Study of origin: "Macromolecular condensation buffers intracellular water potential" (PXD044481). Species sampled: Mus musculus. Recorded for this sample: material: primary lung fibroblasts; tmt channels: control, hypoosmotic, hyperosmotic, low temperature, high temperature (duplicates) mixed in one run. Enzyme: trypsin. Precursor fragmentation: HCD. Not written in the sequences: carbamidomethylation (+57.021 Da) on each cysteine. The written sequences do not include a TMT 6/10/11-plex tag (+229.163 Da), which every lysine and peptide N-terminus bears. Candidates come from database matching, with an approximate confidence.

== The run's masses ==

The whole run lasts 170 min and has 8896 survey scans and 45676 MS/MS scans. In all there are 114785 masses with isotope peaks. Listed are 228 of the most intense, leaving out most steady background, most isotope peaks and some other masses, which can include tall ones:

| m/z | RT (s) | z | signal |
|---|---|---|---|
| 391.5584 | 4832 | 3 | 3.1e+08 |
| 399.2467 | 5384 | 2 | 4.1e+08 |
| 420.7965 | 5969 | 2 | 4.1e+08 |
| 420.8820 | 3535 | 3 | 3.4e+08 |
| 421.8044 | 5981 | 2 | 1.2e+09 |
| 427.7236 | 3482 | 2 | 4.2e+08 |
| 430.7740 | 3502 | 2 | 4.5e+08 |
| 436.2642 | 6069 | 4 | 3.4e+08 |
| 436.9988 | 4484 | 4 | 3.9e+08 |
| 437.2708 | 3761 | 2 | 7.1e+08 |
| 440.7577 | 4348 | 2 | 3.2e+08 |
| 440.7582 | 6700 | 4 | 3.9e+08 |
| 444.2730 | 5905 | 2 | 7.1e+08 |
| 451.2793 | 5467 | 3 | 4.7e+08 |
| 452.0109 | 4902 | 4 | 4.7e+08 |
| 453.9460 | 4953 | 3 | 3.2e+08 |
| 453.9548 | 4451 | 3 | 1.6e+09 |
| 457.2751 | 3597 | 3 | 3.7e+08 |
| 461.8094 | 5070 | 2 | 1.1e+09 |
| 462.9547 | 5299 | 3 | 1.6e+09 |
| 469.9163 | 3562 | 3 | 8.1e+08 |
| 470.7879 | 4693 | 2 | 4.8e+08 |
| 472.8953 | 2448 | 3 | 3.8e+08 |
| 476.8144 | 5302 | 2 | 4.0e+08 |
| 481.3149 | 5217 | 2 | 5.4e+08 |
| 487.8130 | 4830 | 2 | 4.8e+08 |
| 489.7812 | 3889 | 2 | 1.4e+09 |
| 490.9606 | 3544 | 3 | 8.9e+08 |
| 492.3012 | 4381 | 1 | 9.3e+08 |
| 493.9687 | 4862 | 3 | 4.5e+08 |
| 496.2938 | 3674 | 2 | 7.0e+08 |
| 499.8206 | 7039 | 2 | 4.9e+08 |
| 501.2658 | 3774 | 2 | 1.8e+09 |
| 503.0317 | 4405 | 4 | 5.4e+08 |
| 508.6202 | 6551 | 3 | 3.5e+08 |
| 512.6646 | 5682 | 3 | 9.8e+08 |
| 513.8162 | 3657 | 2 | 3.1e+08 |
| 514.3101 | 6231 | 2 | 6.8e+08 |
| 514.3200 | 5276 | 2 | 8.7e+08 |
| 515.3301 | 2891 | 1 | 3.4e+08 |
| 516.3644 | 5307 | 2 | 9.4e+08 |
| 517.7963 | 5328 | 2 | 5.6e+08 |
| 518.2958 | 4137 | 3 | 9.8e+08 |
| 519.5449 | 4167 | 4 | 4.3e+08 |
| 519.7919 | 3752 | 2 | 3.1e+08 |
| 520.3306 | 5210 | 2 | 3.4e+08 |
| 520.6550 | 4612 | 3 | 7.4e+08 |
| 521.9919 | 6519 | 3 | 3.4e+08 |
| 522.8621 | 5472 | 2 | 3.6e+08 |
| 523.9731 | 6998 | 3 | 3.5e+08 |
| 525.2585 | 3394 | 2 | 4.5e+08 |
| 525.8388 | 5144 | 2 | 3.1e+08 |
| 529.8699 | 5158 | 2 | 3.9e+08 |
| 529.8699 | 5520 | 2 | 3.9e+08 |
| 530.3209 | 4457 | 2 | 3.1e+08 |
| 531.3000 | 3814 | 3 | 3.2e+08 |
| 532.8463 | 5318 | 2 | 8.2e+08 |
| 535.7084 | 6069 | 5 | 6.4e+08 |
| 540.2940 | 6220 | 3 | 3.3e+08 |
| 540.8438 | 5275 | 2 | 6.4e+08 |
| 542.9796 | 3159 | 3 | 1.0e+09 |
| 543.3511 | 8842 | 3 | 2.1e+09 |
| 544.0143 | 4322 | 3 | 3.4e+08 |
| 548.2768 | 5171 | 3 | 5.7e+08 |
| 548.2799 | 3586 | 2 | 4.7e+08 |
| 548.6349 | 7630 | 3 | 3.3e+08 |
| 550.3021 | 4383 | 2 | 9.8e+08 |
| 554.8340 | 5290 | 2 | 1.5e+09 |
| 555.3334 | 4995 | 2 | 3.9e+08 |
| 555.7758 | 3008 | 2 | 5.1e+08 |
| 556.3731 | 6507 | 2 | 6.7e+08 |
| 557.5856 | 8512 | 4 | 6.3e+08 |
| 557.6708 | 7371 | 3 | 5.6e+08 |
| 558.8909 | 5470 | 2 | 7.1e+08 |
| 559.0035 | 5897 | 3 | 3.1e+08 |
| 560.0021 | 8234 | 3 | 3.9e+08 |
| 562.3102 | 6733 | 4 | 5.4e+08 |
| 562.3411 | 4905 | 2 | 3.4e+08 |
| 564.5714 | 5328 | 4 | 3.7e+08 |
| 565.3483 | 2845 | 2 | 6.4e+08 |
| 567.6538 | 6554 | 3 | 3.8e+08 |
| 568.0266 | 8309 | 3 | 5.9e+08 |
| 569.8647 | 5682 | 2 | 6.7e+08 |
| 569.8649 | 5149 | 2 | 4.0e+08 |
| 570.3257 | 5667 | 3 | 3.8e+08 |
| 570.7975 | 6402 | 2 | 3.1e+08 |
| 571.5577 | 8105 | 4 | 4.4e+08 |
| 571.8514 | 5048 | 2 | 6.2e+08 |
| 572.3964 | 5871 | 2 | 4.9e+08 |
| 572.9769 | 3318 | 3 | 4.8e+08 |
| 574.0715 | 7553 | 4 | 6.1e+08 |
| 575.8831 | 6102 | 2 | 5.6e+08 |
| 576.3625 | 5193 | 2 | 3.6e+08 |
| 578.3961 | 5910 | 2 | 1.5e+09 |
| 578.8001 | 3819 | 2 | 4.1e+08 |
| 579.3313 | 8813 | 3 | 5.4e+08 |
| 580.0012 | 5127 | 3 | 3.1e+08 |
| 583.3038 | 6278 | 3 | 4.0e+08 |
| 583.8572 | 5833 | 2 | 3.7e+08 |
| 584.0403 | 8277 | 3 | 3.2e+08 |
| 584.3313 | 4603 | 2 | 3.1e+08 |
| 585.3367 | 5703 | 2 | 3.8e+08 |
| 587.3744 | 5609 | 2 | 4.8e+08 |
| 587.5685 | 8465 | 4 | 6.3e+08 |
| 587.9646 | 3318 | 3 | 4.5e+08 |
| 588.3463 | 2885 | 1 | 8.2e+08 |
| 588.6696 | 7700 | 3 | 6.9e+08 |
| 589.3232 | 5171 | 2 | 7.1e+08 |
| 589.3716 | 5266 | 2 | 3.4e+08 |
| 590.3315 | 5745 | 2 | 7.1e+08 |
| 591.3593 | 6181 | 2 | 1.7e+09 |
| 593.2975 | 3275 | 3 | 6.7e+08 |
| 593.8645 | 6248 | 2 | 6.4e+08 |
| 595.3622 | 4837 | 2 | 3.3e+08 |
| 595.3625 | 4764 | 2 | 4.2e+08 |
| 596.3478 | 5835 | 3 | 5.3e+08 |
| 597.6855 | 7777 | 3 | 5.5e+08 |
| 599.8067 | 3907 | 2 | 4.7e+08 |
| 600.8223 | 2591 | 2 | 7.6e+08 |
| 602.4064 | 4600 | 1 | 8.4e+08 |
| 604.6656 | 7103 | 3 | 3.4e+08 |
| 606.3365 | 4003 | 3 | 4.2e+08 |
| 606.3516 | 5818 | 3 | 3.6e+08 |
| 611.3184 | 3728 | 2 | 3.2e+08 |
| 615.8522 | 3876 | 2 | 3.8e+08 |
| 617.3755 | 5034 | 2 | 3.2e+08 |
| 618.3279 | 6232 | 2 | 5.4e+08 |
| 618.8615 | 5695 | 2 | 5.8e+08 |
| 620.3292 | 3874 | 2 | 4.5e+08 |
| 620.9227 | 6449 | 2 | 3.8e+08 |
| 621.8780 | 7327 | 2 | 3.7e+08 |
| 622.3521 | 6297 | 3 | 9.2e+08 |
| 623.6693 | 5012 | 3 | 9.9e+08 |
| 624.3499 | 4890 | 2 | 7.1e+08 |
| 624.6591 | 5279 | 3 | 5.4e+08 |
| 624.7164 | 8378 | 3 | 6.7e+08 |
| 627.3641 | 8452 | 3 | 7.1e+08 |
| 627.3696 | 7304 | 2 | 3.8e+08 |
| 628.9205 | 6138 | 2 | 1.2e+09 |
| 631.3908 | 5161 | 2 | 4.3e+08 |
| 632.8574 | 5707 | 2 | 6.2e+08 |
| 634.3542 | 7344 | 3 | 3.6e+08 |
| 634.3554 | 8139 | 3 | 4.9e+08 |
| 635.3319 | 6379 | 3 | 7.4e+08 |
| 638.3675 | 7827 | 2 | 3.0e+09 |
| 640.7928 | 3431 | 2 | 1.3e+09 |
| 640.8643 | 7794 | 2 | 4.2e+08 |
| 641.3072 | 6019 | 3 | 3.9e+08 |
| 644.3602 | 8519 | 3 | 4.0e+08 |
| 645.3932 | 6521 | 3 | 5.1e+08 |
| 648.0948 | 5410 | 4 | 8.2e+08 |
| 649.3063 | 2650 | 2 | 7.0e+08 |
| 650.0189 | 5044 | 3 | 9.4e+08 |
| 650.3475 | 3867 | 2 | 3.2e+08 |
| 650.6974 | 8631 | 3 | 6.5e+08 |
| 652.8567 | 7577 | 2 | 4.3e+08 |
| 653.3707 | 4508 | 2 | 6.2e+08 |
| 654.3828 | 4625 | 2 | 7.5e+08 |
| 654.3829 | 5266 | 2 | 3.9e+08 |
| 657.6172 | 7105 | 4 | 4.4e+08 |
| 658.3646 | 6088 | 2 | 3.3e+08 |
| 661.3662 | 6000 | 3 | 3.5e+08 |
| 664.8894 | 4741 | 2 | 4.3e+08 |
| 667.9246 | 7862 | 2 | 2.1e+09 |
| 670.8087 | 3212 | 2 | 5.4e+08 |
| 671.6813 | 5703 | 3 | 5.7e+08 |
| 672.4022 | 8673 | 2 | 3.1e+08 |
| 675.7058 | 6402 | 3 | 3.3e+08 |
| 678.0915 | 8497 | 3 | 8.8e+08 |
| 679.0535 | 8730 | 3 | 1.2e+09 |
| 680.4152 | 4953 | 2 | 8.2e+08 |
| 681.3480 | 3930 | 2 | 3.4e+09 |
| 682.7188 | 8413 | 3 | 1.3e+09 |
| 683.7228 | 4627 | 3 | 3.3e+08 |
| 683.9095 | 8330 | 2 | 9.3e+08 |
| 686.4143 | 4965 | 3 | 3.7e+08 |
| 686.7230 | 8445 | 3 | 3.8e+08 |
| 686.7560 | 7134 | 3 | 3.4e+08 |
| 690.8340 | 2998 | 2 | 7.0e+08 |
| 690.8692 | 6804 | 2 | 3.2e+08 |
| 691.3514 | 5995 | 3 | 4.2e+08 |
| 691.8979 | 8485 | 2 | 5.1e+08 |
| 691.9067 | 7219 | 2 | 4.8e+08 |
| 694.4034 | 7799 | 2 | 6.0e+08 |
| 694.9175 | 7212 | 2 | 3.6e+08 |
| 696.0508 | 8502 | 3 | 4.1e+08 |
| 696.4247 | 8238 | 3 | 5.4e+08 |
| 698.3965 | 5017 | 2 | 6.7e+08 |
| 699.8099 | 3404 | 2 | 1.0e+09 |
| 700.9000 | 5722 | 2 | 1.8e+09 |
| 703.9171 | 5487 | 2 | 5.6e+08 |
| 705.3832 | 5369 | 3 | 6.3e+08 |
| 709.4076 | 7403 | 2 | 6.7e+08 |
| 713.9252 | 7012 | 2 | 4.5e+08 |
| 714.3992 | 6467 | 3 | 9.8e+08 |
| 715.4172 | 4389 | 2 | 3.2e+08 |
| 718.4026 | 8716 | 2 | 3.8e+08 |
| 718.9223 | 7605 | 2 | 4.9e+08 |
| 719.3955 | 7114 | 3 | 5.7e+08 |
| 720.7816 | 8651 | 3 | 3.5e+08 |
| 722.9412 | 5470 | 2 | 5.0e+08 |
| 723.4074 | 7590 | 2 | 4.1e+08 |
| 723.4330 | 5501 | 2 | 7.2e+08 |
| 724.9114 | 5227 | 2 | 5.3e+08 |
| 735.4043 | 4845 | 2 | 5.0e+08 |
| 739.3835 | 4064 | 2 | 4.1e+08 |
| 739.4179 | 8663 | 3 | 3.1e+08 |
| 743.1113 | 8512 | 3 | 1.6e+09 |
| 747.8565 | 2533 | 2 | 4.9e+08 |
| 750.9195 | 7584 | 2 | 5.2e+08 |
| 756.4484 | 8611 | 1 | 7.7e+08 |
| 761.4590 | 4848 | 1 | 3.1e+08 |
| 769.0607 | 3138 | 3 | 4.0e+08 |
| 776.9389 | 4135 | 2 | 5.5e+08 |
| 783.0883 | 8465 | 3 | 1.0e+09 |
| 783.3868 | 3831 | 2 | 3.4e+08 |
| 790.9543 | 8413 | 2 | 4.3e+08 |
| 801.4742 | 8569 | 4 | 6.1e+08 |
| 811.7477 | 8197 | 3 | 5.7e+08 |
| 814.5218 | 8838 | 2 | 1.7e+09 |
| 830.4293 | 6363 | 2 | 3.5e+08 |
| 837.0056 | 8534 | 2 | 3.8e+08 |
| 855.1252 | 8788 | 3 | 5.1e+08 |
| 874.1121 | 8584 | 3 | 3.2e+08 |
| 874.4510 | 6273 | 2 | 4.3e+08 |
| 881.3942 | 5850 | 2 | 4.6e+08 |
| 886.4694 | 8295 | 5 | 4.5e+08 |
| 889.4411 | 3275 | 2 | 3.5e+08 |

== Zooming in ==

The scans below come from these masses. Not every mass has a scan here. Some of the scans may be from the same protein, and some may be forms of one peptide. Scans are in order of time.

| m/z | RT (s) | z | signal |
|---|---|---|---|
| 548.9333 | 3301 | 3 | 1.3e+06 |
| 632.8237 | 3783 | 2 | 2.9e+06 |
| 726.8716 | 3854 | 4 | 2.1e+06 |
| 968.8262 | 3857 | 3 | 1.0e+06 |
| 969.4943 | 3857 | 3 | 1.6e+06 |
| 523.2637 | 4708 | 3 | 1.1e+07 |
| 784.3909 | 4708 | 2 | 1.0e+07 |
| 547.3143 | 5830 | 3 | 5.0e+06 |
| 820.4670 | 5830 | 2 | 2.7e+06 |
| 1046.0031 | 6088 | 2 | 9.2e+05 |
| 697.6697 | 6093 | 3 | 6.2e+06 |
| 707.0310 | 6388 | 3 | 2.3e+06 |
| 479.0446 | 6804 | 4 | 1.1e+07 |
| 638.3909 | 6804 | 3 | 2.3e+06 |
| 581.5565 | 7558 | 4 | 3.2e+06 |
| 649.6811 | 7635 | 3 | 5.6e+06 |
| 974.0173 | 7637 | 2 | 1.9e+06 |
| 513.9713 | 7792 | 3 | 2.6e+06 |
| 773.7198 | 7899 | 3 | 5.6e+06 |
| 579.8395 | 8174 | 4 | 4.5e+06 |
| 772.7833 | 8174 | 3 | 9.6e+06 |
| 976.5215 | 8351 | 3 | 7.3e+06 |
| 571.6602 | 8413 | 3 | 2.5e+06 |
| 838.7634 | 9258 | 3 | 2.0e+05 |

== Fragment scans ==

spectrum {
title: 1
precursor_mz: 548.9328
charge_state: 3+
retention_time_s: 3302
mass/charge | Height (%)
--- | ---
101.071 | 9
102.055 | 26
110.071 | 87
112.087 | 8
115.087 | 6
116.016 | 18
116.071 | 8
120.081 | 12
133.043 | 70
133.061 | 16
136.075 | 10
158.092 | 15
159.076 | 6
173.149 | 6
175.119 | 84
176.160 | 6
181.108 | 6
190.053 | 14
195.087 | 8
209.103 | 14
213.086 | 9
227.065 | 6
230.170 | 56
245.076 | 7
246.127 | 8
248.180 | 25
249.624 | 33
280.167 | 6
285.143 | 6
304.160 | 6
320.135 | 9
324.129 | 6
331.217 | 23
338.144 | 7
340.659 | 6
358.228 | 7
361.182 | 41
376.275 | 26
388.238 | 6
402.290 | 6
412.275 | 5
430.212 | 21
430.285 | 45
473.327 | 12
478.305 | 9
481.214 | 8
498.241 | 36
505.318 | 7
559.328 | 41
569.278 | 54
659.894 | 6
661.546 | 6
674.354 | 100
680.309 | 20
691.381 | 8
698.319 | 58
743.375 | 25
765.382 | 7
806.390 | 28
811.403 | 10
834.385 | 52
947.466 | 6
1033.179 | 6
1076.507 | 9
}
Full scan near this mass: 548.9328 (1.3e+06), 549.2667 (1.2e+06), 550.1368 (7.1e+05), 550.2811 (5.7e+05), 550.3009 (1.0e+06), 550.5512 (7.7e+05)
Leading candidate: TVEDCIEAHGER [0.99]
Protein: Pseudokinase FAM20A (Fam20a, Q8CID3)
Marked peaks: 175.119 (y(1)), 304.160 (y(2)), 361.182 (y(3)), 498.241 (y(4)), 249.624 (y(4)^2+), 569.278 (y(5)), 285.143 (y(5)^2+), 698.319 (y(6)), 811.403 (y(7)), 331.217 (b(1)), 430.285 (b(2)), 559.328 (b(3)), 674.354 (b(4)), 834.385 (b(5)), 947.466 (b(6)), 1076.507 (b(7)), 158.092 (y(1)-17), 481.214 (y(4)-17), 680.309 (y(6)-18), 340.659 (y(6)-18^2+), 412.275 (b(2)-18), 402.290 (a(2)), 806.390 (a(5)), 181.108 (AH-28 internal), 195.087 (HG internal), 209.103 (AH internal), 227.065 (ED-18 internal), 245.076 (ED internal), 320.135 (EAH-18 internal), 324.129 (HGE internal), 338.144 (EAH internal), 102.055 (imm(E)), 110.071 (imm(H)), 112.087 (imm(R-17)), 133.043 (imm(C(cam))), 230.170 (tag ion)

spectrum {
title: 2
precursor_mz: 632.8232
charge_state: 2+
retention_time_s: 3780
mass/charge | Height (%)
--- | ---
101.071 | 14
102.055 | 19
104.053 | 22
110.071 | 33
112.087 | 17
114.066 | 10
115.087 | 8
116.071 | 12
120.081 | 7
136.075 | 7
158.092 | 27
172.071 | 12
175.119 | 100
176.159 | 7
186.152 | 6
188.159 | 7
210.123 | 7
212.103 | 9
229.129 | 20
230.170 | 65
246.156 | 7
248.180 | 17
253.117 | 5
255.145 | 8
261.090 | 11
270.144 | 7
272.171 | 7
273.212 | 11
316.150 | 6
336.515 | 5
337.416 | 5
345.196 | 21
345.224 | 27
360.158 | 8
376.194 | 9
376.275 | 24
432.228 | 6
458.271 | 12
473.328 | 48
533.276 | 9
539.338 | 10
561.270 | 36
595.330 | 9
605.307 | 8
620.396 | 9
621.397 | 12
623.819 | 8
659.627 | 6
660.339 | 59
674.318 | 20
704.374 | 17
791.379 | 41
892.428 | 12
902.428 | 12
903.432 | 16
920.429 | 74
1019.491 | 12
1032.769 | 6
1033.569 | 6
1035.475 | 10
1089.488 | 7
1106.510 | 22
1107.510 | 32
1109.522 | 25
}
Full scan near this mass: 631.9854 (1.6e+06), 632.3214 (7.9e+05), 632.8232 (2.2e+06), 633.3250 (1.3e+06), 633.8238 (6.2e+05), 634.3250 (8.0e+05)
Leading candidate: DSEVMEVAR [0.99]
Protein: A-kinase anchor protein 12 (Akap12, Q9WTQ5)
Marked peaks: 175.119 (y(1)), 246.156 (y(2)), 345.224 (y(3)), 605.307 (y(5)), 704.374 (y(6)), 345.196 (b(1)), 432.228 (b(2)), 561.270 (b(3)), 660.339 (b(4)), 791.379 (b(5)), 920.429 (b(6)), 1019.491 (b(7)), 158.092 (y(1)-17), 229.129 (y(2)-17), 533.276 (a(3)), 892.428 (a(6)), 623.819 (p-18^2+), 261.090 (ME internal), 316.150 (SEV internal), 360.158 (EVM internal), 102.055 (imm(E)), 104.053 (imm(M)), 112.087 (imm(R-17)), 230.170 (tag ion)

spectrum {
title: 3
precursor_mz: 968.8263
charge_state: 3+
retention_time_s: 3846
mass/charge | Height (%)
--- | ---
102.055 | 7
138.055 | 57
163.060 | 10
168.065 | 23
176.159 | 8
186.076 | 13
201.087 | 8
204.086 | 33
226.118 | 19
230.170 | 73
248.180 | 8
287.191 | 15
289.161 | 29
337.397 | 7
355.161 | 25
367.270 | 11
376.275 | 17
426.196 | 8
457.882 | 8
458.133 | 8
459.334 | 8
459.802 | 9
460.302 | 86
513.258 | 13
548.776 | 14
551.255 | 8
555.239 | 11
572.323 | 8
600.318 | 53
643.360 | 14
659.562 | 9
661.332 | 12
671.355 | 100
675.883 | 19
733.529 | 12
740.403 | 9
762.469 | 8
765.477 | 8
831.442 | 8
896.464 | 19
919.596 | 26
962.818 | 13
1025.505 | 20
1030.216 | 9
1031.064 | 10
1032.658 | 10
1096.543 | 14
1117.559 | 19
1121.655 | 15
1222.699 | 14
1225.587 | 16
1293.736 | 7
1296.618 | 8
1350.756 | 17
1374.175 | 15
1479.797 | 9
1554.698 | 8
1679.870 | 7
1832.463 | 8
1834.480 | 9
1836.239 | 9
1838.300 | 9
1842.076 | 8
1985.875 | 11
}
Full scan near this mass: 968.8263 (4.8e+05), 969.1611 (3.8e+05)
Leading candidate: GPSEAPQEAEAEEGATSDGEKK [0.99]
Protein: A-kinase anchor protein 12 (Akap12, Q9WTQ5)
Marked peaks: 376.275 (y(1)), 733.529 (y(2)), 367.270 (y(2)^2+), 919.596 (y(4)), 460.302 (y(4)^2+), 1121.655 (y(6)), 1222.699 (y(7)), 1293.736 (y(8)), 1350.756 (y(9)), 675.883 (y(9)^2+), 1479.797 (y(10)), 740.403 (y(10)^2+), 1679.870 (y(12)), 1117.559 (y(17)^2+), 287.191 (b(1)), 600.318 (b(4)), 671.355 (b(5)), 896.464 (b(7)), 1025.505 (b(8)), 1096.543 (b(9)), 1225.587 (b(10)), 1296.618 (b(11)), 1554.698 (b(13)), 1985.875 (b(18)), 831.442 (y(12)-18^2+), 572.323 (a(4)), 643.360 (a(5)), 962.818 (p-18^3+), 201.087 (EA internal), 226.118 (PQ internal), 355.161 (PQE internal), 426.196 (EAPQ internal), 555.239 (PQEAE internal), 102.055 (imm(E)), 230.170 (tag ion)

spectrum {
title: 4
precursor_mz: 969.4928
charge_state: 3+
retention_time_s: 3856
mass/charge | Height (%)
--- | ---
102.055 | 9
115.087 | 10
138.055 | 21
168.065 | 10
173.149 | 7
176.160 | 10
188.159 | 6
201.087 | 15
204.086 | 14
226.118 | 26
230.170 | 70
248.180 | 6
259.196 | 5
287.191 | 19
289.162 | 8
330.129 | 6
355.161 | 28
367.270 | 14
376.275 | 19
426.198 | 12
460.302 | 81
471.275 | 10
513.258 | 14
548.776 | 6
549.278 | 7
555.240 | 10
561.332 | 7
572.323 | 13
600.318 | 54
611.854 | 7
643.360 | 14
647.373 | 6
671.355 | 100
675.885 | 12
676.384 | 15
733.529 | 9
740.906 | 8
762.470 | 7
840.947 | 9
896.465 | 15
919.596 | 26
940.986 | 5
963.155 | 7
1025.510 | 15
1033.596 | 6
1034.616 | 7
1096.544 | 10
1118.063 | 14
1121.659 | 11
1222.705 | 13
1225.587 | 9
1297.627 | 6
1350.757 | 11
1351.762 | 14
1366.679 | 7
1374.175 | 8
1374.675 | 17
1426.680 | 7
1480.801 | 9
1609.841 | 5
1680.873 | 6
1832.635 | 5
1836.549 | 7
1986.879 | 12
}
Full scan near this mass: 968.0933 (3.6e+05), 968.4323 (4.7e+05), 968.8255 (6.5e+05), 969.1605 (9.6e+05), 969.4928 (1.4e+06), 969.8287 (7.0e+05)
Leading candidate: GPSEAPQEAEAEEGATSDGEKK at M+2 [0.99]
Protein: A-kinase anchor protein 12 (Akap12, Q9WTQ5)
Marked peaks: 376.275 (y(1)), 733.529 (y(2)), 367.270 (y(2)^2+), 919.596 (y(4)), 460.302 (y(4)^2+), 1034.616 (y(5)), 1121.659 (y(6)), 561.332 (y(6)^2+), 1222.705 (y(7)), 611.854 (y(7)^2+), 647.373 (y(8)^2+), 1350.757 (y(9)), 675.885 (y(9)^2+), 287.191 (b(1)), 471.275 (b(3)), 600.318 (b(4)), 671.355 (b(5)), 896.465 (b(7)), 1025.510 (b(8)), 1096.544 (b(9)), 1225.587 (b(10)), 259.196 (a(1)), 572.323 (a(4)), 643.360 (a(5)), 963.155 (p-17^3+), 201.087 (EA internal), 226.118 (PQ internal), 330.129 (EAE internal), 355.161 (PQE internal), 426.198 (EAPQ internal), 555.240 (PQEAE internal), 102.055 (imm(E)), 230.170 (tag ion), 676.384 (y(9)^2+ 13C), 1351.762 (y(9) 13C)

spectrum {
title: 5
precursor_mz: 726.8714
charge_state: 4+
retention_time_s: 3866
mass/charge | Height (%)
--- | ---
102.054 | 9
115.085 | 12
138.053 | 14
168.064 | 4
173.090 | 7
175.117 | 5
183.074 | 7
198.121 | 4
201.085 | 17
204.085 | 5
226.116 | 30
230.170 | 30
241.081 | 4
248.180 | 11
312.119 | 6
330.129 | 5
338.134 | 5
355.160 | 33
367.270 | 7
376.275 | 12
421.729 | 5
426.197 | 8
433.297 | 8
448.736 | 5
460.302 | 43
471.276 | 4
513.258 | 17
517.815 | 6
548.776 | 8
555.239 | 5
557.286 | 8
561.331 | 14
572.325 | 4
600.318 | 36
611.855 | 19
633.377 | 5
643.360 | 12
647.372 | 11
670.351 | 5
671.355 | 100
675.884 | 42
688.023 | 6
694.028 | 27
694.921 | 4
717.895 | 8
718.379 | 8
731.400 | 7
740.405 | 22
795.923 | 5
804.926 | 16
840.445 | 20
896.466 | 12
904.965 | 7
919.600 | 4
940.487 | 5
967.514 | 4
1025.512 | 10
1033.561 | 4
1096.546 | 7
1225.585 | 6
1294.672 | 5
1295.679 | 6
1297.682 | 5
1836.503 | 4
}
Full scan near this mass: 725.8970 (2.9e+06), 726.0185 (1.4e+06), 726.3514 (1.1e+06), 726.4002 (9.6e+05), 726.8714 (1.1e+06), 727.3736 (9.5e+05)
The same neutral mass as scan 3, at another charge and at about the same time. Recurring here: that scan's b(9), b(10), y(1), y(2)^2+, y(4), y(4)^2+, y(9)^2+ and y(10)^2+.
Leading candidate: GPSEAPQEAEAEEGATSDGEKK [0.99]
Protein: A-kinase anchor protein 12 (Akap12, Q9WTQ5)
Marked peaks: 376.275 (y(1)), 367.270 (y(2)^2+), 919.600 (y(4)), 460.302 (y(4)^2+), 517.815 (y(5)^2+), 561.331 (y(6)^2+), 611.855 (y(7)^2+), 647.372 (y(8)^2+), 675.884 (y(9)^2+), 740.405 (y(10)^2+), 804.926 (y(11)^2+), 840.445 (y(12)^2+), 904.965 (y(13)^2+), 940.487 (y(14)^2+), 471.276 (b(3)), 600.318 (b(4)), 671.355 (b(5)), 896.466 (b(7)), 1025.512 (b(8)), 1096.546 (b(9)), 1225.585 (b(10)), 731.400 (y(10)-18^2+), 795.923 (y(11)-18^2+), 572.325 (a(4)), 643.360 (a(5)), 173.090 (AT internal), 183.074 (EA-18 internal), 198.121 (PQ-28 internal), 201.085 (EA internal), 226.116 (PQ internal), 312.119 (EAE-18 internal), 330.129 (EAE internal), 355.160 (PQE internal), 426.197 (EAPQ internal), 555.239 (PQEAE internal), 102.054 (imm(E)), 230.170 (tag ion)

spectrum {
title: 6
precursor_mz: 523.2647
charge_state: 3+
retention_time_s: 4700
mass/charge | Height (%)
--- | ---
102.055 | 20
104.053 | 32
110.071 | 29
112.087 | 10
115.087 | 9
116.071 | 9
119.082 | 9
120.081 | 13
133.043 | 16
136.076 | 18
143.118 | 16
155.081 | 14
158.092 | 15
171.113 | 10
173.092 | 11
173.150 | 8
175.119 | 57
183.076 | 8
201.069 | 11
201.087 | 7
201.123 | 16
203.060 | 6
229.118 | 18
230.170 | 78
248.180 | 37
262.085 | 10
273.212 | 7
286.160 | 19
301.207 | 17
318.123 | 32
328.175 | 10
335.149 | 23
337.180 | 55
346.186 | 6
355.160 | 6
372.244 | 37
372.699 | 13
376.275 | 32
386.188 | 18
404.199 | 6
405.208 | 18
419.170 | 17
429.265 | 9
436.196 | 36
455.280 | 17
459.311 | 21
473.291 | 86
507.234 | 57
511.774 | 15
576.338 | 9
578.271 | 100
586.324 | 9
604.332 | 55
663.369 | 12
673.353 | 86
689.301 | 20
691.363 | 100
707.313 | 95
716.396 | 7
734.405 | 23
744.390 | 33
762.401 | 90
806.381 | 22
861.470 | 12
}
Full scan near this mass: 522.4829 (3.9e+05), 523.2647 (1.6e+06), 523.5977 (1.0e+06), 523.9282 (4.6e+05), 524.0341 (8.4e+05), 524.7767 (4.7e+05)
Leading candidate: AATMSAVEAATCR [0.99]
Protein: Pyrroline-5-carboxylate reductase 3 (Pycr3, Q9DCC4)
Marked peaks: 175.119 (y(1)), 335.149 (y(2)), 436.196 (y(3)), 507.234 (y(4)), 578.271 (y(5)), 707.313 (y(6)), 806.381 (y(7)), 301.207 (b(1)), 372.244 (b(2)), 473.291 (b(3)), 604.332 (b(4)), 691.363 (b(5)), 762.401 (b(6)), 861.470 (b(7)), 158.092 (y(1)-17), 318.123 (y(2)-17), 419.170 (y(3)-17), 689.301 (y(6)-18), 455.280 (b(3)-18), 586.324 (b(4)-18), 673.353 (b(5)-18), 744.390 (b(6)-18), 273.212 (a(1)), 576.338 (a(4)), 663.369 (a(5)), 734.405 (a(6)), 143.118 (AV-28 internal), 155.081 (AT-18 internal), 171.113 (AV internal), 173.092 (AT internal), 183.076 (EA-18 internal), 201.087 (EA internal), 201.123 (VE-28 internal), 229.118 (VE internal), 262.085 (TC internal), 102.055 (imm(E)), 104.053 (imm(M)), 112.087 (imm(R-17)), 133.043 (imm(C(cam))), 230.170 (tag ion)

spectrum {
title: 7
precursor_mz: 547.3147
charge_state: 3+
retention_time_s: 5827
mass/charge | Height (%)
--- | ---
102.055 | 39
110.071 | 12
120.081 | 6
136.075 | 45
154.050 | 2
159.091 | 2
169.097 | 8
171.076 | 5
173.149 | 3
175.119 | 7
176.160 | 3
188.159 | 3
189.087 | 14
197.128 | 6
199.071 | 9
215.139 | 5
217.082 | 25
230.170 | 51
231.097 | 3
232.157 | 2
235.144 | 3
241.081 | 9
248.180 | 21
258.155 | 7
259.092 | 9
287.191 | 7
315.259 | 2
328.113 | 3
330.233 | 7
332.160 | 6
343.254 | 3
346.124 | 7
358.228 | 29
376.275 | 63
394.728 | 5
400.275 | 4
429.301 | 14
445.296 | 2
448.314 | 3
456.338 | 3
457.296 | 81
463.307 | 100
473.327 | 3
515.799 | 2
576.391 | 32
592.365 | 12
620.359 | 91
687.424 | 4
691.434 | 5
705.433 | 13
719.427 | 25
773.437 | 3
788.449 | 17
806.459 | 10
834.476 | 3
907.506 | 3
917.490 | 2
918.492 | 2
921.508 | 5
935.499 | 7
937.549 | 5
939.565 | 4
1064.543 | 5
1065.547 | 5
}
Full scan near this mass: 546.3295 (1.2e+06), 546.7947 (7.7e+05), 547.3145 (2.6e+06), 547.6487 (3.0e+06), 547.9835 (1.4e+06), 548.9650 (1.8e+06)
Leading candidate: GAVYVSEELSK [0.99]
Protein: A-kinase anchor protein 12 (Akap12, Q9WTQ5)
Marked peaks: 376.275 (y(1)), 463.307 (y(2)), 232.157 (y(2)^2+), 576.391 (y(3)), 705.433 (y(4)), 834.476 (y(5)), 921.508 (y(6)), 287.191 (b(1)), 358.228 (b(2)), 457.296 (b(3)), 620.359 (b(4)), 719.427 (b(5)), 806.459 (b(6)), 935.499 (b(7)), 1064.543 (b(8)), 445.296 (y(2)-18), 687.424 (y(4)-18), 788.449 (b(6)-18), 917.490 (b(7)-18), 330.233 (a(2)), 429.301 (a(3)), 592.365 (a(4)), 691.434 (a(5)), 907.506 (a(7)), 189.087 (SE-28 internal), 199.071 (SE-18 internal), 217.082 (SE internal), 231.097 (EE-28 internal), 241.081 (EE-18 internal), 259.092 (EE internal), 328.113 (SEE-18 internal), 346.124 (SEE internal), 102.055 (imm(E)), 136.075 (imm(Y)), 230.170 (tag ion), 918.492 (b(7)-18 13C), 1065.547 (b(8) 13C)

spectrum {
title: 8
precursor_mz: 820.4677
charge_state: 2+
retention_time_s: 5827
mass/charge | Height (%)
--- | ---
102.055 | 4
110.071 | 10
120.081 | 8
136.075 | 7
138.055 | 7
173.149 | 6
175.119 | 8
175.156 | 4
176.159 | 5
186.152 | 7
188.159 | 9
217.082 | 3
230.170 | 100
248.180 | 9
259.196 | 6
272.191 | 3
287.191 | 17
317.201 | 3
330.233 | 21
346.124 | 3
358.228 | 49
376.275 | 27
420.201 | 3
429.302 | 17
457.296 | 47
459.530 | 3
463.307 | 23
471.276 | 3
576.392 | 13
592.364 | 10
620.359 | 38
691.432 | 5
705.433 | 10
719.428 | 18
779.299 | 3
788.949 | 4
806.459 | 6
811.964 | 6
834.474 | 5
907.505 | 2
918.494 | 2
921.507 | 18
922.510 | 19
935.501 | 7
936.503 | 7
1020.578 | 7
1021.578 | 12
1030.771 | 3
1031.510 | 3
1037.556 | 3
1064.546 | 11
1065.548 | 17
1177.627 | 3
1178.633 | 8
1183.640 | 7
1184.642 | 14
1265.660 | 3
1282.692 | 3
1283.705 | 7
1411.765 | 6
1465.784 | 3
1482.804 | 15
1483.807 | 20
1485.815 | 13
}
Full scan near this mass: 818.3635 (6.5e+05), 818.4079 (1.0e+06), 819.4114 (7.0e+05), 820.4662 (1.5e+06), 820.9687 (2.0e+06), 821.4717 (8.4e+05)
Same neutral mass as scan 7, at another charge and at about the same time. The peaks in common include scan 7's b(7), b(8), y(1), y(2), y(3), y(4), y(5) and y(6).
Leading candidate: GAVYVSEELSK [0.99]
Protein: A-kinase anchor protein 12 (Akap12, Q9WTQ5)
Marked peaks: 376.275 (y(1)), 463.307 (y(2)), 576.392 (y(3)), 705.433 (y(4)), 834.474 (y(5)), 921.507 (y(6)), 1020.578 (y(7)), 1183.640 (y(8)), 287.191 (b(1)), 358.228 (b(2)), 457.296 (b(3)), 620.359 (b(4)), 719.428 (b(5)), 806.459 (b(6)), 935.501 (b(7)), 1064.546 (b(8)), 1177.627 (b(9)), 259.196 (a(1)), 330.233 (a(2)), 429.302 (a(3)), 592.364 (a(4)), 691.432 (a(5)), 907.505 (a(7)), 217.082 (SE internal), 346.124 (SEE internal), 102.055 (imm(E)), 136.075 (imm(Y)), 230.170 (tag ion), 922.510 (y(6) 13C), 936.503 (b(7) 13C)

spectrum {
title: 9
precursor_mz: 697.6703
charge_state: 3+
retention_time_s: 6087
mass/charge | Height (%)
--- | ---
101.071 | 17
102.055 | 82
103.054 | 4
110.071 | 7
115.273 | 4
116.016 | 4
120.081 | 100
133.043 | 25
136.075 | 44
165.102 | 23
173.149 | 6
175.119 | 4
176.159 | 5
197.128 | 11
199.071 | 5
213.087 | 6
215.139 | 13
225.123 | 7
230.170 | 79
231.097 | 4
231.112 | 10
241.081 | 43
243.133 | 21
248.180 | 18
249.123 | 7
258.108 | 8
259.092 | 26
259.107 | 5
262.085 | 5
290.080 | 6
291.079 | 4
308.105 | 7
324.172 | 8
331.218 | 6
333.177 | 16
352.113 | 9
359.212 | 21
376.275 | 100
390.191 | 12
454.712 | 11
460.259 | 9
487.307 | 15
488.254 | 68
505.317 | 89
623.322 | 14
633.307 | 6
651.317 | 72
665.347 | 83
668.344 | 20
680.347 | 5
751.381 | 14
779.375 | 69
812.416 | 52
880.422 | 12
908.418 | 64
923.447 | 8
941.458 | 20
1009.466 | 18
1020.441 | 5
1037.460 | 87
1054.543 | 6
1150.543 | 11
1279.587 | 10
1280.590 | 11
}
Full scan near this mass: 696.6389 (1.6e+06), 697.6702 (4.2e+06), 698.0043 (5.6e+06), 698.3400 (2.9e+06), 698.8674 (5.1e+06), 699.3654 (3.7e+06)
Leading candidate: EEYQEELEFCEK [0.99]
Protein: Hsp70-binding protein 1 (Hspbp1, Q99P31)
Marked peaks: 376.275 (y(1)), 505.317 (y(2)), 665.347 (y(3)), 333.177 (y(3)^2+), 812.416 (y(4)), 941.458 (y(5)), 1054.543 (y(6)), 359.212 (b(1)), 488.254 (b(2)), 651.317 (b(3)), 779.375 (b(4)), 908.418 (b(5)), 1037.460 (b(6)), 1150.543 (b(7)), 1279.587 (b(8)), 487.307 (y(2)-18), 324.172 (y(3)-18^2+), 923.447 (y(5)-18), 633.307 (b(3)-18), 1020.441 (b(6)-17), 331.218 (a(1)), 460.259 (a(2)), 623.322 (a(3)), 751.381 (a(4)), 880.422 (a(5)), 1009.466 (a(6)), 215.139 (EL-28 internal), 225.123 (EL-18 internal), 231.097 (EE-28 internal), 241.081 (EE-18 internal), 243.133 (EL internal), 258.108 (QE internal), 259.092 (EE internal), 262.085 (CE-28 internal), 290.080 (CE internal), 308.105 (FC internal), 101.071 (imm(Q)), 102.055 (imm(E)), 120.081 (imm(F)), 133.043 (imm(C(cam))), 136.075 (imm(Y)), 230.170 (tag ion), 1280.590 (b(8) 13C)

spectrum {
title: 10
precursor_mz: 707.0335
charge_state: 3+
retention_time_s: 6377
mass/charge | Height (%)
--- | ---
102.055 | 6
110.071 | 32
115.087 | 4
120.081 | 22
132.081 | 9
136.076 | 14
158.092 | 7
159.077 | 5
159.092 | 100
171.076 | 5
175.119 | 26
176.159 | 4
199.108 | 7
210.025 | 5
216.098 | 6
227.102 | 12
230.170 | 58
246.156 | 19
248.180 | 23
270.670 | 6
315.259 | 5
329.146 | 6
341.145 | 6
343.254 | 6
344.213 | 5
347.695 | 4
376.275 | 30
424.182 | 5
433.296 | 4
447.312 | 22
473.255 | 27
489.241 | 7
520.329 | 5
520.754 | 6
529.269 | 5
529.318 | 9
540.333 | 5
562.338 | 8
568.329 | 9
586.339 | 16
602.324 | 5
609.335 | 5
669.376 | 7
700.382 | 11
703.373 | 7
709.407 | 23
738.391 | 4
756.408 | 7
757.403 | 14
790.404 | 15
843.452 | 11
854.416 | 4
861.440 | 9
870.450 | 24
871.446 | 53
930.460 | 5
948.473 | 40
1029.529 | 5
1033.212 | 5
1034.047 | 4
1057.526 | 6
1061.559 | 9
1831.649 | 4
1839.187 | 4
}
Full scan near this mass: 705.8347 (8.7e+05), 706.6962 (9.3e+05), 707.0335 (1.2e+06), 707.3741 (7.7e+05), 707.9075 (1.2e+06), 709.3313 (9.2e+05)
Leading candidate: NEINGNWISASTINEAR at M+1 [0.99]
Protein: Programmed cell death protein 4 (Pdcd4, Q61823)
Marked peaks: 175.119 (y(1)), 246.156 (y(2)), 489.241 (y(4)), 602.324 (y(5)), 703.373 (y(6)), 790.404 (y(7)), 861.440 (y(8)), 948.473 (y(9)), 1061.559 (y(10)), 344.213 (b(1)), 473.255 (b(2)), 586.339 (b(3)), 700.382 (b(4)), 757.403 (b(5)), 871.446 (b(6)), 1057.526 (b(7)), 158.092 (y(1)-17), 930.460 (y(9)-18), 568.329 (b(3)-18), 854.416 (b(6)-17), 843.452 (a(6)), 1029.529 (a(7)), 159.077 (SA internal), 102.055 (imm(E)), 159.092 (imm(W)), 230.170 (tag ion)

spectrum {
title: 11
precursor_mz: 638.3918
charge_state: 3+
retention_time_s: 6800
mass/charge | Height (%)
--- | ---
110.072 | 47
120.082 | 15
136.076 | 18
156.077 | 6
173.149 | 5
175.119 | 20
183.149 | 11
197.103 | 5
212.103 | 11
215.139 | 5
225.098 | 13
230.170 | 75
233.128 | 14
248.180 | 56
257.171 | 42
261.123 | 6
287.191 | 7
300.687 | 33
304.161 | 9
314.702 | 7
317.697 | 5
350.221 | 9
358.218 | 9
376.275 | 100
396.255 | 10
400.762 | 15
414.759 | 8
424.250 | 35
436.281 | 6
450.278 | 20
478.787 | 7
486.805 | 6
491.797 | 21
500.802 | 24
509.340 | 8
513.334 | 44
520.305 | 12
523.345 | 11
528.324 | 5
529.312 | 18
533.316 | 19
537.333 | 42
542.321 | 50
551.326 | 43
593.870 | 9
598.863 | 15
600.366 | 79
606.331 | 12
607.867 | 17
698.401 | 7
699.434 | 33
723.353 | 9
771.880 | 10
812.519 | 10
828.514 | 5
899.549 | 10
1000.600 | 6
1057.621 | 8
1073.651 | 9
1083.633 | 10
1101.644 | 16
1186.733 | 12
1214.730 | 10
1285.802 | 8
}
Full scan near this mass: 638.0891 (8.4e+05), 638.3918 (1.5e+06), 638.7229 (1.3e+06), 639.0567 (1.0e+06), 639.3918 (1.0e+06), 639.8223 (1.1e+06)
Leading candidate: RLESIATTLVSHK [0.99]
Protein: Rabankyrin-5 (Ankfy1, Q810B6)
Marked peaks: 376.275 (y(1)), 513.334 (y(2)), 257.171 (y(2)^2+), 600.366 (y(3)), 300.687 (y(3)^2+), 699.434 (y(4)), 350.221 (y(4)^2+), 812.519 (y(5)), 314.702 (b(3)^2+), 358.218 (b(4)^2+), 828.514 (b(5)), 414.759 (b(5)^2+), 899.549 (b(6)), 450.278 (b(6)^2+), 1000.600 (b(7)), 500.802 (b(7)^2+), 1101.644 (b(8)), 551.326 (b(8)^2+), 1214.730 (b(9)), 607.867 (b(9)^2+), 698.401 (b(4)-17), 491.797 (b(7)-18^2+), 1083.633 (b(8)-18), 542.321 (b(8)-18^2+), 598.863 (b(9)-18^2+), 1073.651 (a(8)), 1186.733 (a(9)), 197.103 (SH-28 internal), 215.139 (TL internal), 225.098 (SH internal), 110.072 (imm(H)), 230.170 (tag ion)

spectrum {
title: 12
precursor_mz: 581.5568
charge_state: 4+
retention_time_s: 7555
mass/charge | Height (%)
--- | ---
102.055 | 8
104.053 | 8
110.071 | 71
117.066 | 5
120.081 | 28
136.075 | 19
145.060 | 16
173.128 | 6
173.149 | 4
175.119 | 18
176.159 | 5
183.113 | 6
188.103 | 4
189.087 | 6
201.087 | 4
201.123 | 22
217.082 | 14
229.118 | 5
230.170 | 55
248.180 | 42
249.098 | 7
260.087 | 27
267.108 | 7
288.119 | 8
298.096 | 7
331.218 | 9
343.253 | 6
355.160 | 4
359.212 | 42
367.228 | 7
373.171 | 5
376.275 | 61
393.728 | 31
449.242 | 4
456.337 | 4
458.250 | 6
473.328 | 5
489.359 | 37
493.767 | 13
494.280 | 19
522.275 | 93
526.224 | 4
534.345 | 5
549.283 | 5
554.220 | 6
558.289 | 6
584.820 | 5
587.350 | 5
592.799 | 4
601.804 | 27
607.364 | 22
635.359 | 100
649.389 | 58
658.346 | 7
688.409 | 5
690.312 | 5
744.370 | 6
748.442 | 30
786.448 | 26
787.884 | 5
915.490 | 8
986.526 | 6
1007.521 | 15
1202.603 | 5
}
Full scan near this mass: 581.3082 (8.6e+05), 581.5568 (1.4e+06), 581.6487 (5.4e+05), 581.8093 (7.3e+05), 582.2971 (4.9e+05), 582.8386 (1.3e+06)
Leading candidate: EYLLSGDISEAEHCLK at M+1 [0.99]
Protein: Programmed cell death protein 4 (Pdcd4, Q61823)
Marked peaks: 376.275 (y(1)), 489.359 (y(2)), 649.389 (y(3)), 786.448 (y(4)), 393.728 (y(4)^2+), 915.490 (y(5)), 458.250 (y(5)^2+), 986.526 (y(6)), 493.767 (y(6)^2+), 558.289 (y(7)^2+), 1202.603 (y(8)), 601.804 (y(8)^2+), 658.346 (y(9)^2+), 744.370 (y(11)^2+), 787.884 (y(12)^2+), 359.212 (b(1)), 522.275 (b(2)), 635.359 (b(3)), 748.442 (b(4)), 1007.521 (b(7)), 449.242 (y(5)-18^2+), 549.283 (y(7)-18^2+), 592.799 (y(8)-18^2+), 331.218 (a(1)), 494.280 (a(2)), 607.364 (a(3)), 117.066 (SG-28 internal), 145.060 (SG internal), 173.128 (LS-28 internal), 183.113 (LS-18 internal), 189.087 (SE-28 internal), 201.087 (EA internal), 201.123 (LS internal), 217.082 (SE internal), 229.118 (DI internal), 249.098 (EH-18 internal), 260.087 (SGD internal), 267.108 (EH internal), 288.119 (SEA internal), 298.096 (HC internal), 373.171 (LSGD internal), 102.055 (imm(E)), 110.071 (imm(H)), 136.075 (imm(Y)), 230.170 (tag ion)

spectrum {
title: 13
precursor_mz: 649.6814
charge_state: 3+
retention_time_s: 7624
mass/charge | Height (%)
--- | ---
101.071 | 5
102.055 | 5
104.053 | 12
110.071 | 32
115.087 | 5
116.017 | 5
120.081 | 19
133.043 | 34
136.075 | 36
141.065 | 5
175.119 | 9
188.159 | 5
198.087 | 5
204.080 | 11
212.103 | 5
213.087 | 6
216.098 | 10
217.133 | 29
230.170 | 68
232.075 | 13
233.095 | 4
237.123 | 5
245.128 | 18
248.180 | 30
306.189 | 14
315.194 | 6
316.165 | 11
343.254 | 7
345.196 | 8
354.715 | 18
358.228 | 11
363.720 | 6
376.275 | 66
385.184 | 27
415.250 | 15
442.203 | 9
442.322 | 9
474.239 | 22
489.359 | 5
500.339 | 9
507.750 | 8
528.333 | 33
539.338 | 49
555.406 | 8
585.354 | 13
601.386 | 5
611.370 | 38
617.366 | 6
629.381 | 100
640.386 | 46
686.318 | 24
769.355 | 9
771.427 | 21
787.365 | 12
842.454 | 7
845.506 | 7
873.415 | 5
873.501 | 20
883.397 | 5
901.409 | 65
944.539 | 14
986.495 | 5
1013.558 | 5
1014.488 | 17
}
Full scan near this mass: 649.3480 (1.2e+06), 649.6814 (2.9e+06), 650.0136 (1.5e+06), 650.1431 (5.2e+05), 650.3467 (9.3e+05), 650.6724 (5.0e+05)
Leading candidate: QGLTPFACAMTYK at M+1 [0.99]
Protein: Rabankyrin-5 (Ankfy1, Q810B6)
Marked peaks: 376.275 (y(1)), 539.338 (y(2)), 640.386 (y(3)), 771.427 (y(4)), 358.228 (b(1)), 415.250 (b(2)), 528.333 (b(3)), 629.381 (b(4)), 873.501 (b(6)), 944.539 (b(7)), 611.370 (b(4)-18), 500.339 (a(3)), 601.386 (a(4)), 845.506 (a(6)), 204.080 (AC-28 internal), 217.133 (PF-28 internal), 232.075 (AC internal), 233.095 (MT internal), 245.128 (PF internal), 316.165 (PFA internal), 101.071 (imm(Q)), 104.053 (imm(M)), 120.081 (imm(F)), 133.043 (imm(C(cam))), 136.075 (imm(Y)), 230.170 (tag ion)

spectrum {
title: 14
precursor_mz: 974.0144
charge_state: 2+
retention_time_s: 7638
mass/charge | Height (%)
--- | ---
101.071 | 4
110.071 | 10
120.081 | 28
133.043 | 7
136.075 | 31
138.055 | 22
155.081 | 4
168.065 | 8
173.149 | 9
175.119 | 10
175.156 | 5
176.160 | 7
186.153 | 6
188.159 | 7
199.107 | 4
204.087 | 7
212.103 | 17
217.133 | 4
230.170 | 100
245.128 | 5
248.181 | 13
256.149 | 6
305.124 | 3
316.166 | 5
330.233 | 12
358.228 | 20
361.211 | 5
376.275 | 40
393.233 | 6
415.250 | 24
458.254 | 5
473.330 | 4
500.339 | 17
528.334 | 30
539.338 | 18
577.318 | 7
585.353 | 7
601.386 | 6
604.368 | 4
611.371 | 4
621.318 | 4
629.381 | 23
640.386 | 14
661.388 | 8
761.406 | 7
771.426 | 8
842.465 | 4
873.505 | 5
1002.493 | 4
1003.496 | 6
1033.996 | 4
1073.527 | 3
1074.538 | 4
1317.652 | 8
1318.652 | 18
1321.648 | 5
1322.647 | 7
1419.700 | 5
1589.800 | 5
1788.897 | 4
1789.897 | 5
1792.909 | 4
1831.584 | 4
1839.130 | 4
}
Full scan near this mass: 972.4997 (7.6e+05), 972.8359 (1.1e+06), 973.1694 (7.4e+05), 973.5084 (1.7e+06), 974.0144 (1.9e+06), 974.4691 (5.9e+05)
Leading candidate: QGLTPFACAMTYK at M+1 [0.99]
Protein: Rabankyrin-5 (Ankfy1, Q810B6)
Marked peaks: 376.275 (y(1)), 539.338 (y(2)), 640.386 (y(3)), 771.426 (y(4)), 842.465 (y(5)), 1002.493 (y(6)), 1073.527 (y(7)), 1317.652 (y(9)), 358.228 (b(1)), 415.250 (b(2)), 528.334 (b(3)), 629.381 (b(4)), 873.505 (b(6)), 611.371 (b(4)-18), 330.233 (a(1)), 500.339 (a(3)), 601.386 (a(4)), 199.107 (TP internal), 217.133 (PF-28 internal), 245.128 (PF internal), 316.166 (PFA internal), 101.071 (imm(Q)), 120.081 (imm(F)), 133.043 (imm(C(cam))), 136.075 (imm(Y)), 230.170 (tag ion), 1003.496 (y(6) 13C), 1074.538 (y(7) 13C), 1318.652 (y(9) 13C)

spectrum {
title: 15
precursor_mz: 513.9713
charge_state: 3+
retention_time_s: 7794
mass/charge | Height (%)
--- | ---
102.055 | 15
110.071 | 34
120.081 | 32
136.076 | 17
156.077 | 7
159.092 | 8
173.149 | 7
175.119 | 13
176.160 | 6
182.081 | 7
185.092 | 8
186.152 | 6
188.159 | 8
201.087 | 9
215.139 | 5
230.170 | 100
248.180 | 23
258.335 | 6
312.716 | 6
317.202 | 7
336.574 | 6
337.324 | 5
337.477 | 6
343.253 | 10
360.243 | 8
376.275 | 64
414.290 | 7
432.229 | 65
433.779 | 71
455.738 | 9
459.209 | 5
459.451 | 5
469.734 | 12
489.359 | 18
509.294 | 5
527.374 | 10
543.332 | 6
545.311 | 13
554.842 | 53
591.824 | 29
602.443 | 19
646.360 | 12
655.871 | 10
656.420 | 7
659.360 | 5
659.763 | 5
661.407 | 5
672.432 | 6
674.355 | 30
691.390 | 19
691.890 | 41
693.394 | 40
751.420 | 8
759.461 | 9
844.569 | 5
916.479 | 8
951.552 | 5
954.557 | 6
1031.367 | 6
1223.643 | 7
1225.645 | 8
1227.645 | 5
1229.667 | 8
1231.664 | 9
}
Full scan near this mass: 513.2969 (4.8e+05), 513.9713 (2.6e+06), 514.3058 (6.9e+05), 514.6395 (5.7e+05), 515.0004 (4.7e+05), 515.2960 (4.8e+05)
Leading candidate: SDLEIELLK with a sodium ion in place of a proton (+21.982 Da) (unlocalised) [0.90]
Protein: Protein FAM107B (Fam107b, Q3TGF2)
Marked peaks: 376.275 (y(1)), 489.359 (y(2)), 602.443 (y(3)), 433.779 (y(5)^2+), 554.842 (y(7)^2+), 317.202 (b(1)), 432.229 (b(2)), 545.311 (b(3)), 674.355 (b(4)), 646.360 (a(4)), 102.055 (imm(E)), 230.170 (tag ion)

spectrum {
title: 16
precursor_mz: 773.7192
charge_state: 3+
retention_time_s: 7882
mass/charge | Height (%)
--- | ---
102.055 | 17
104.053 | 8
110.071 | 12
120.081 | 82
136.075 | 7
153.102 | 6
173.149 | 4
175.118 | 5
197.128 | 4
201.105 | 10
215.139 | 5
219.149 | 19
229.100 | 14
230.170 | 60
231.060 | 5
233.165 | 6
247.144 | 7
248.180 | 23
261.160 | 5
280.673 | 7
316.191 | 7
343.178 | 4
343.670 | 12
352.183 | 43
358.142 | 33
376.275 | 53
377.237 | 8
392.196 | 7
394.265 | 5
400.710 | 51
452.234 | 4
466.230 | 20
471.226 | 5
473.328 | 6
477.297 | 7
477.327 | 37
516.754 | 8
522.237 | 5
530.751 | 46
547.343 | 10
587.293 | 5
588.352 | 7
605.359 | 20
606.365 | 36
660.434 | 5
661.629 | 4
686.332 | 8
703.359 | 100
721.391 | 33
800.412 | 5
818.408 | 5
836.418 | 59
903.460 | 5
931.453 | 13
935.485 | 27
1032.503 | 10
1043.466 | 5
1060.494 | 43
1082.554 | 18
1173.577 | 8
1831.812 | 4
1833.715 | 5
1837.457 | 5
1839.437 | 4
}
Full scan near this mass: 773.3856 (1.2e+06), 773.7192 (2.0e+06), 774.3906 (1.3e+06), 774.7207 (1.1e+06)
Leading candidate: FM[Oxidation]QDPMEIFVDDETK [0.45]; else FMQDPM[Oxidation]EIFVDDETK [0.40]
The site of the modification is ambiguous.
Protein: Spliceosome RNA helicase Ddx39b (Ddx39b, Q9Z1N5)
Marked peaks for the leading candidate: 376.275 (y(1)), 477.327 (y(2)), 606.365 (y(3)), 721.391 (y(4)), 836.418 (y(5)), 935.485 (y(6)), 1082.554 (y(7)), 377.237 (b(1)), 588.352 (y(3)-18), 818.408 (y(5)-18), 703.359 (b(4)-64), 800.412 (b(5)-64), 931.453 (b(6)-64), 1060.494 (b(7)-64), 1173.577 (b(8)-64), 358.142 (PME internal), 471.226 (PMEI internal), 102.055 (imm(E)), 104.053 (imm(M)), 120.081 (imm(F)), 230.170 (tag ion)

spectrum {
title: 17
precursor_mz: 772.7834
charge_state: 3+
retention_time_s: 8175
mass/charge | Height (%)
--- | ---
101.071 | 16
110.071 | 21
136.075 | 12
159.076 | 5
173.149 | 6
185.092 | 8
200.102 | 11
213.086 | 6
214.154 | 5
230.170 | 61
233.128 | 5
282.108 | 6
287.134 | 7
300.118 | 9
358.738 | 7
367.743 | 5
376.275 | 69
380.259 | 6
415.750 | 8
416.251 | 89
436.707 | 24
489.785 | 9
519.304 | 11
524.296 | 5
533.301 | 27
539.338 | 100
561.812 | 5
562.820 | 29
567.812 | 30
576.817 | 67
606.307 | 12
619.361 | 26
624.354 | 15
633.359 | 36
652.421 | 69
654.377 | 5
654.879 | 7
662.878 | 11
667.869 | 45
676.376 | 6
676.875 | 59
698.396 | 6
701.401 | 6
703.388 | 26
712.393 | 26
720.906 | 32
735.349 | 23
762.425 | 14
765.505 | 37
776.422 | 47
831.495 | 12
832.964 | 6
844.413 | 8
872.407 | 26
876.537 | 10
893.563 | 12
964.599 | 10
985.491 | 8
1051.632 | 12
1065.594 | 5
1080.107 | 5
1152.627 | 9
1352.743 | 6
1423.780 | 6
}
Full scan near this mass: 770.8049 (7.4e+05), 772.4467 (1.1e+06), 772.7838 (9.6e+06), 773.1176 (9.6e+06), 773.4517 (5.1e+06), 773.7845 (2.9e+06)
Leading candidate: KEDFSSLSAQLLYK [0.99]
Protein: Rabankyrin-5 (Ankfy1, Q810B6)
Marked peaks: 376.275 (y(1)), 539.338 (y(2)), 652.421 (y(3)), 765.505 (y(4)), 893.563 (y(5)), 964.599 (y(6)), 1051.632 (y(7)), 358.738 (b(2)^2+), 831.495 (b(3)), 416.251 (b(3)^2+), 489.785 (b(4)^2+), 1065.594 (b(5)), 533.301 (b(5)^2+), 1152.627 (b(6)), 576.817 (b(6)^2+), 633.359 (b(7)^2+), 1352.743 (b(8)), 676.875 (b(8)^2+), 1423.780 (b(9)), 712.393 (b(9)^2+), 776.422 (b(10)^2+), 832.964 (b(11)^2+), 876.537 (y(5)-17), 524.296 (b(5)-18^2+), 567.812 (b(6)-18^2+), 624.354 (b(7)-18^2+), 667.869 (b(8)-18^2+), 703.388 (b(9)-18^2+), 159.076 (SA internal), 200.102 (AQ internal), 287.134 (SAQ internal), 101.071 (imm(Q)), 136.075 (imm(Y)), 230.170 (tag ion)

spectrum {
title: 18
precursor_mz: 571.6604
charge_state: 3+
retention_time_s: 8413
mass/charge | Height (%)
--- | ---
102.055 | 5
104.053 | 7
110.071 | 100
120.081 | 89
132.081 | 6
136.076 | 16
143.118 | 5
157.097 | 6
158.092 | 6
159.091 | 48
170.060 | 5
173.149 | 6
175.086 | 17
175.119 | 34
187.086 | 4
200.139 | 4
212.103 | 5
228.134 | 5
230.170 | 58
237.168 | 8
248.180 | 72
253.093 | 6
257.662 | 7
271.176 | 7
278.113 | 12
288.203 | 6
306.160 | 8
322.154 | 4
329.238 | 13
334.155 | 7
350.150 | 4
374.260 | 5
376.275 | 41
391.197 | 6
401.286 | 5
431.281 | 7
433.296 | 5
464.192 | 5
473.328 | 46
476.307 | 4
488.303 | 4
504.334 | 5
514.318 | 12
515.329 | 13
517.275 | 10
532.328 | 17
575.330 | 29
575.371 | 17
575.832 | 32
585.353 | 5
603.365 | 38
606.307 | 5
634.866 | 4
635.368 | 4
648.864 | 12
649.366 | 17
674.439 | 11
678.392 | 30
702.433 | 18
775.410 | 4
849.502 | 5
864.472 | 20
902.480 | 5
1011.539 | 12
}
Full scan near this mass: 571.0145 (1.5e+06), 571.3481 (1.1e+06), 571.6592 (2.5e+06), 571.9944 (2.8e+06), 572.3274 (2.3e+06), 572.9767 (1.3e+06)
Leading candidate: unknown

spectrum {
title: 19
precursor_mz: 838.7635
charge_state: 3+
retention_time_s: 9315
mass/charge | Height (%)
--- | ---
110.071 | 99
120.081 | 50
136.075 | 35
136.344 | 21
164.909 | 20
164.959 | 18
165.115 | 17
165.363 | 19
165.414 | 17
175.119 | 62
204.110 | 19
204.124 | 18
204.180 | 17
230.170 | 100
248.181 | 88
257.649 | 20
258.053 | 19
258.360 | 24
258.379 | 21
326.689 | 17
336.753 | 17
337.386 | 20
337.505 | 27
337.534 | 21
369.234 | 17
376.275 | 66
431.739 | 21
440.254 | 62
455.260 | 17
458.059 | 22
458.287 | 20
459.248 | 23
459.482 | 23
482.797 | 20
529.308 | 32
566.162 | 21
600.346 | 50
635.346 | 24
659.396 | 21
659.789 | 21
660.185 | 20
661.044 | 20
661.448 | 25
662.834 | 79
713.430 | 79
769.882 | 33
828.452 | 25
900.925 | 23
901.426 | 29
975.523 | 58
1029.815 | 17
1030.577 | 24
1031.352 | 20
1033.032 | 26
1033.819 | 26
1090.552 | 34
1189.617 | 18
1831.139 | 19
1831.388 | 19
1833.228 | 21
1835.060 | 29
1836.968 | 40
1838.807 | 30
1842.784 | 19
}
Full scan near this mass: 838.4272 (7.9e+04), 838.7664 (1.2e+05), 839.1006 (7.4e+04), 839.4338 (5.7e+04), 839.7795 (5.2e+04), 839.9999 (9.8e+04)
Leading candidate: none found

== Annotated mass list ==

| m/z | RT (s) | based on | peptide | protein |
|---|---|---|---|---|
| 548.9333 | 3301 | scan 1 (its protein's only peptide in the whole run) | TVEDCIEAHGER | Fam20a (rests on one peptide) |
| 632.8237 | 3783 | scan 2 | DSEVMEVAR | Akap12 |
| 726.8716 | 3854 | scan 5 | GPSEAPQEAEAEEGATSDGEKK | Akap12 |
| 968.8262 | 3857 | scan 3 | GPSEAPQEAEAEEGATSDGEKK | Akap12 |
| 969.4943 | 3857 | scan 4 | GPSEAPQEAEAEEGATSDGEKK at M+2 | Akap12 |
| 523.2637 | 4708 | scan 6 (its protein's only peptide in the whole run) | AATMSAVEAATCR | Pycr3 (rests on one peptide) |
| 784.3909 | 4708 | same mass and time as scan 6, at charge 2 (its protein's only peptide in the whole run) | AATMSAVEAATCR | Pycr3 (rests on one peptide) |
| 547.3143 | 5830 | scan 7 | GAVYVSEELSK | Akap12 |
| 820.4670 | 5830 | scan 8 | GAVYVSEELSK | Akap12 |
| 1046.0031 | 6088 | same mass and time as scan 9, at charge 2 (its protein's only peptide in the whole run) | EEYQEELEFCEK | Hspbp1 (rests on one peptide) |
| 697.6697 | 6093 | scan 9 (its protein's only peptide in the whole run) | EEYQEELEFCEK | Hspbp1 (rests on one peptide) |
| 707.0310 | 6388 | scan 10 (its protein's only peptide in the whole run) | NEINGNWISASTINEAR at M+1 | Pdcd4 (rests on one peptide) |
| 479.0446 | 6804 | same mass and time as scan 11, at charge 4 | RLESIATTLVSHK | Ankfy1 |
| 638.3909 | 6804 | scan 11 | RLESIATTLVSHK | Ankfy1 |
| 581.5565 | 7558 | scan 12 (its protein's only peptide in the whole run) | EYLLSGDISEAEHCLK at M+1 | Pdcd4 (rests on one peptide) |
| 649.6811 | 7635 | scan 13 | QGLTPFACAMTYK at M+1 | Ankfy1 |
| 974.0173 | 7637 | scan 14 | QGLTPFACAMTYK at M+1 | Ankfy1 |
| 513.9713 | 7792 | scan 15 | SDLEIELLK with a sodium ion in place of a proton (+21.982 Da); the site is not settled | Fam107b |
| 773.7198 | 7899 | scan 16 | FM[Oxidation]QDPMEIFVDDETK (site uncertain) | Ddx39b |
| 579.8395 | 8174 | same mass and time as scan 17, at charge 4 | KEDFSSLSAQLLYK | Ankfy1 |
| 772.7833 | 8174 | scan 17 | KEDFSSLSAQLLYK | Ankfy1 |
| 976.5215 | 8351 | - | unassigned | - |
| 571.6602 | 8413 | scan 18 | unassigned | - |
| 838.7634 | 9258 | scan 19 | unassigned | - |

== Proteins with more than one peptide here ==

- Scans 2, 3, 4, 5, 7 and 8: 3 peptides of A-kinase anchor protein 12 (Akap12, Q9WTQ5). These scans cover residues 568-589, 856-866 and 1271-1279 of its 1684 residues.
- Scans 10 and 12: 2 peptides of Programmed cell death protein 4 (Pdcd4, Q61823). These scans cover residues 38-54 and 337-352 of its 469 residues.
- Scans 11, 13, 14 and 17: 3 peptides of Rabankyrin-5 (Ankfy1, Q810B6). These scans cover residues 199-212, 267-279 and 836-848 of its 1169 residues.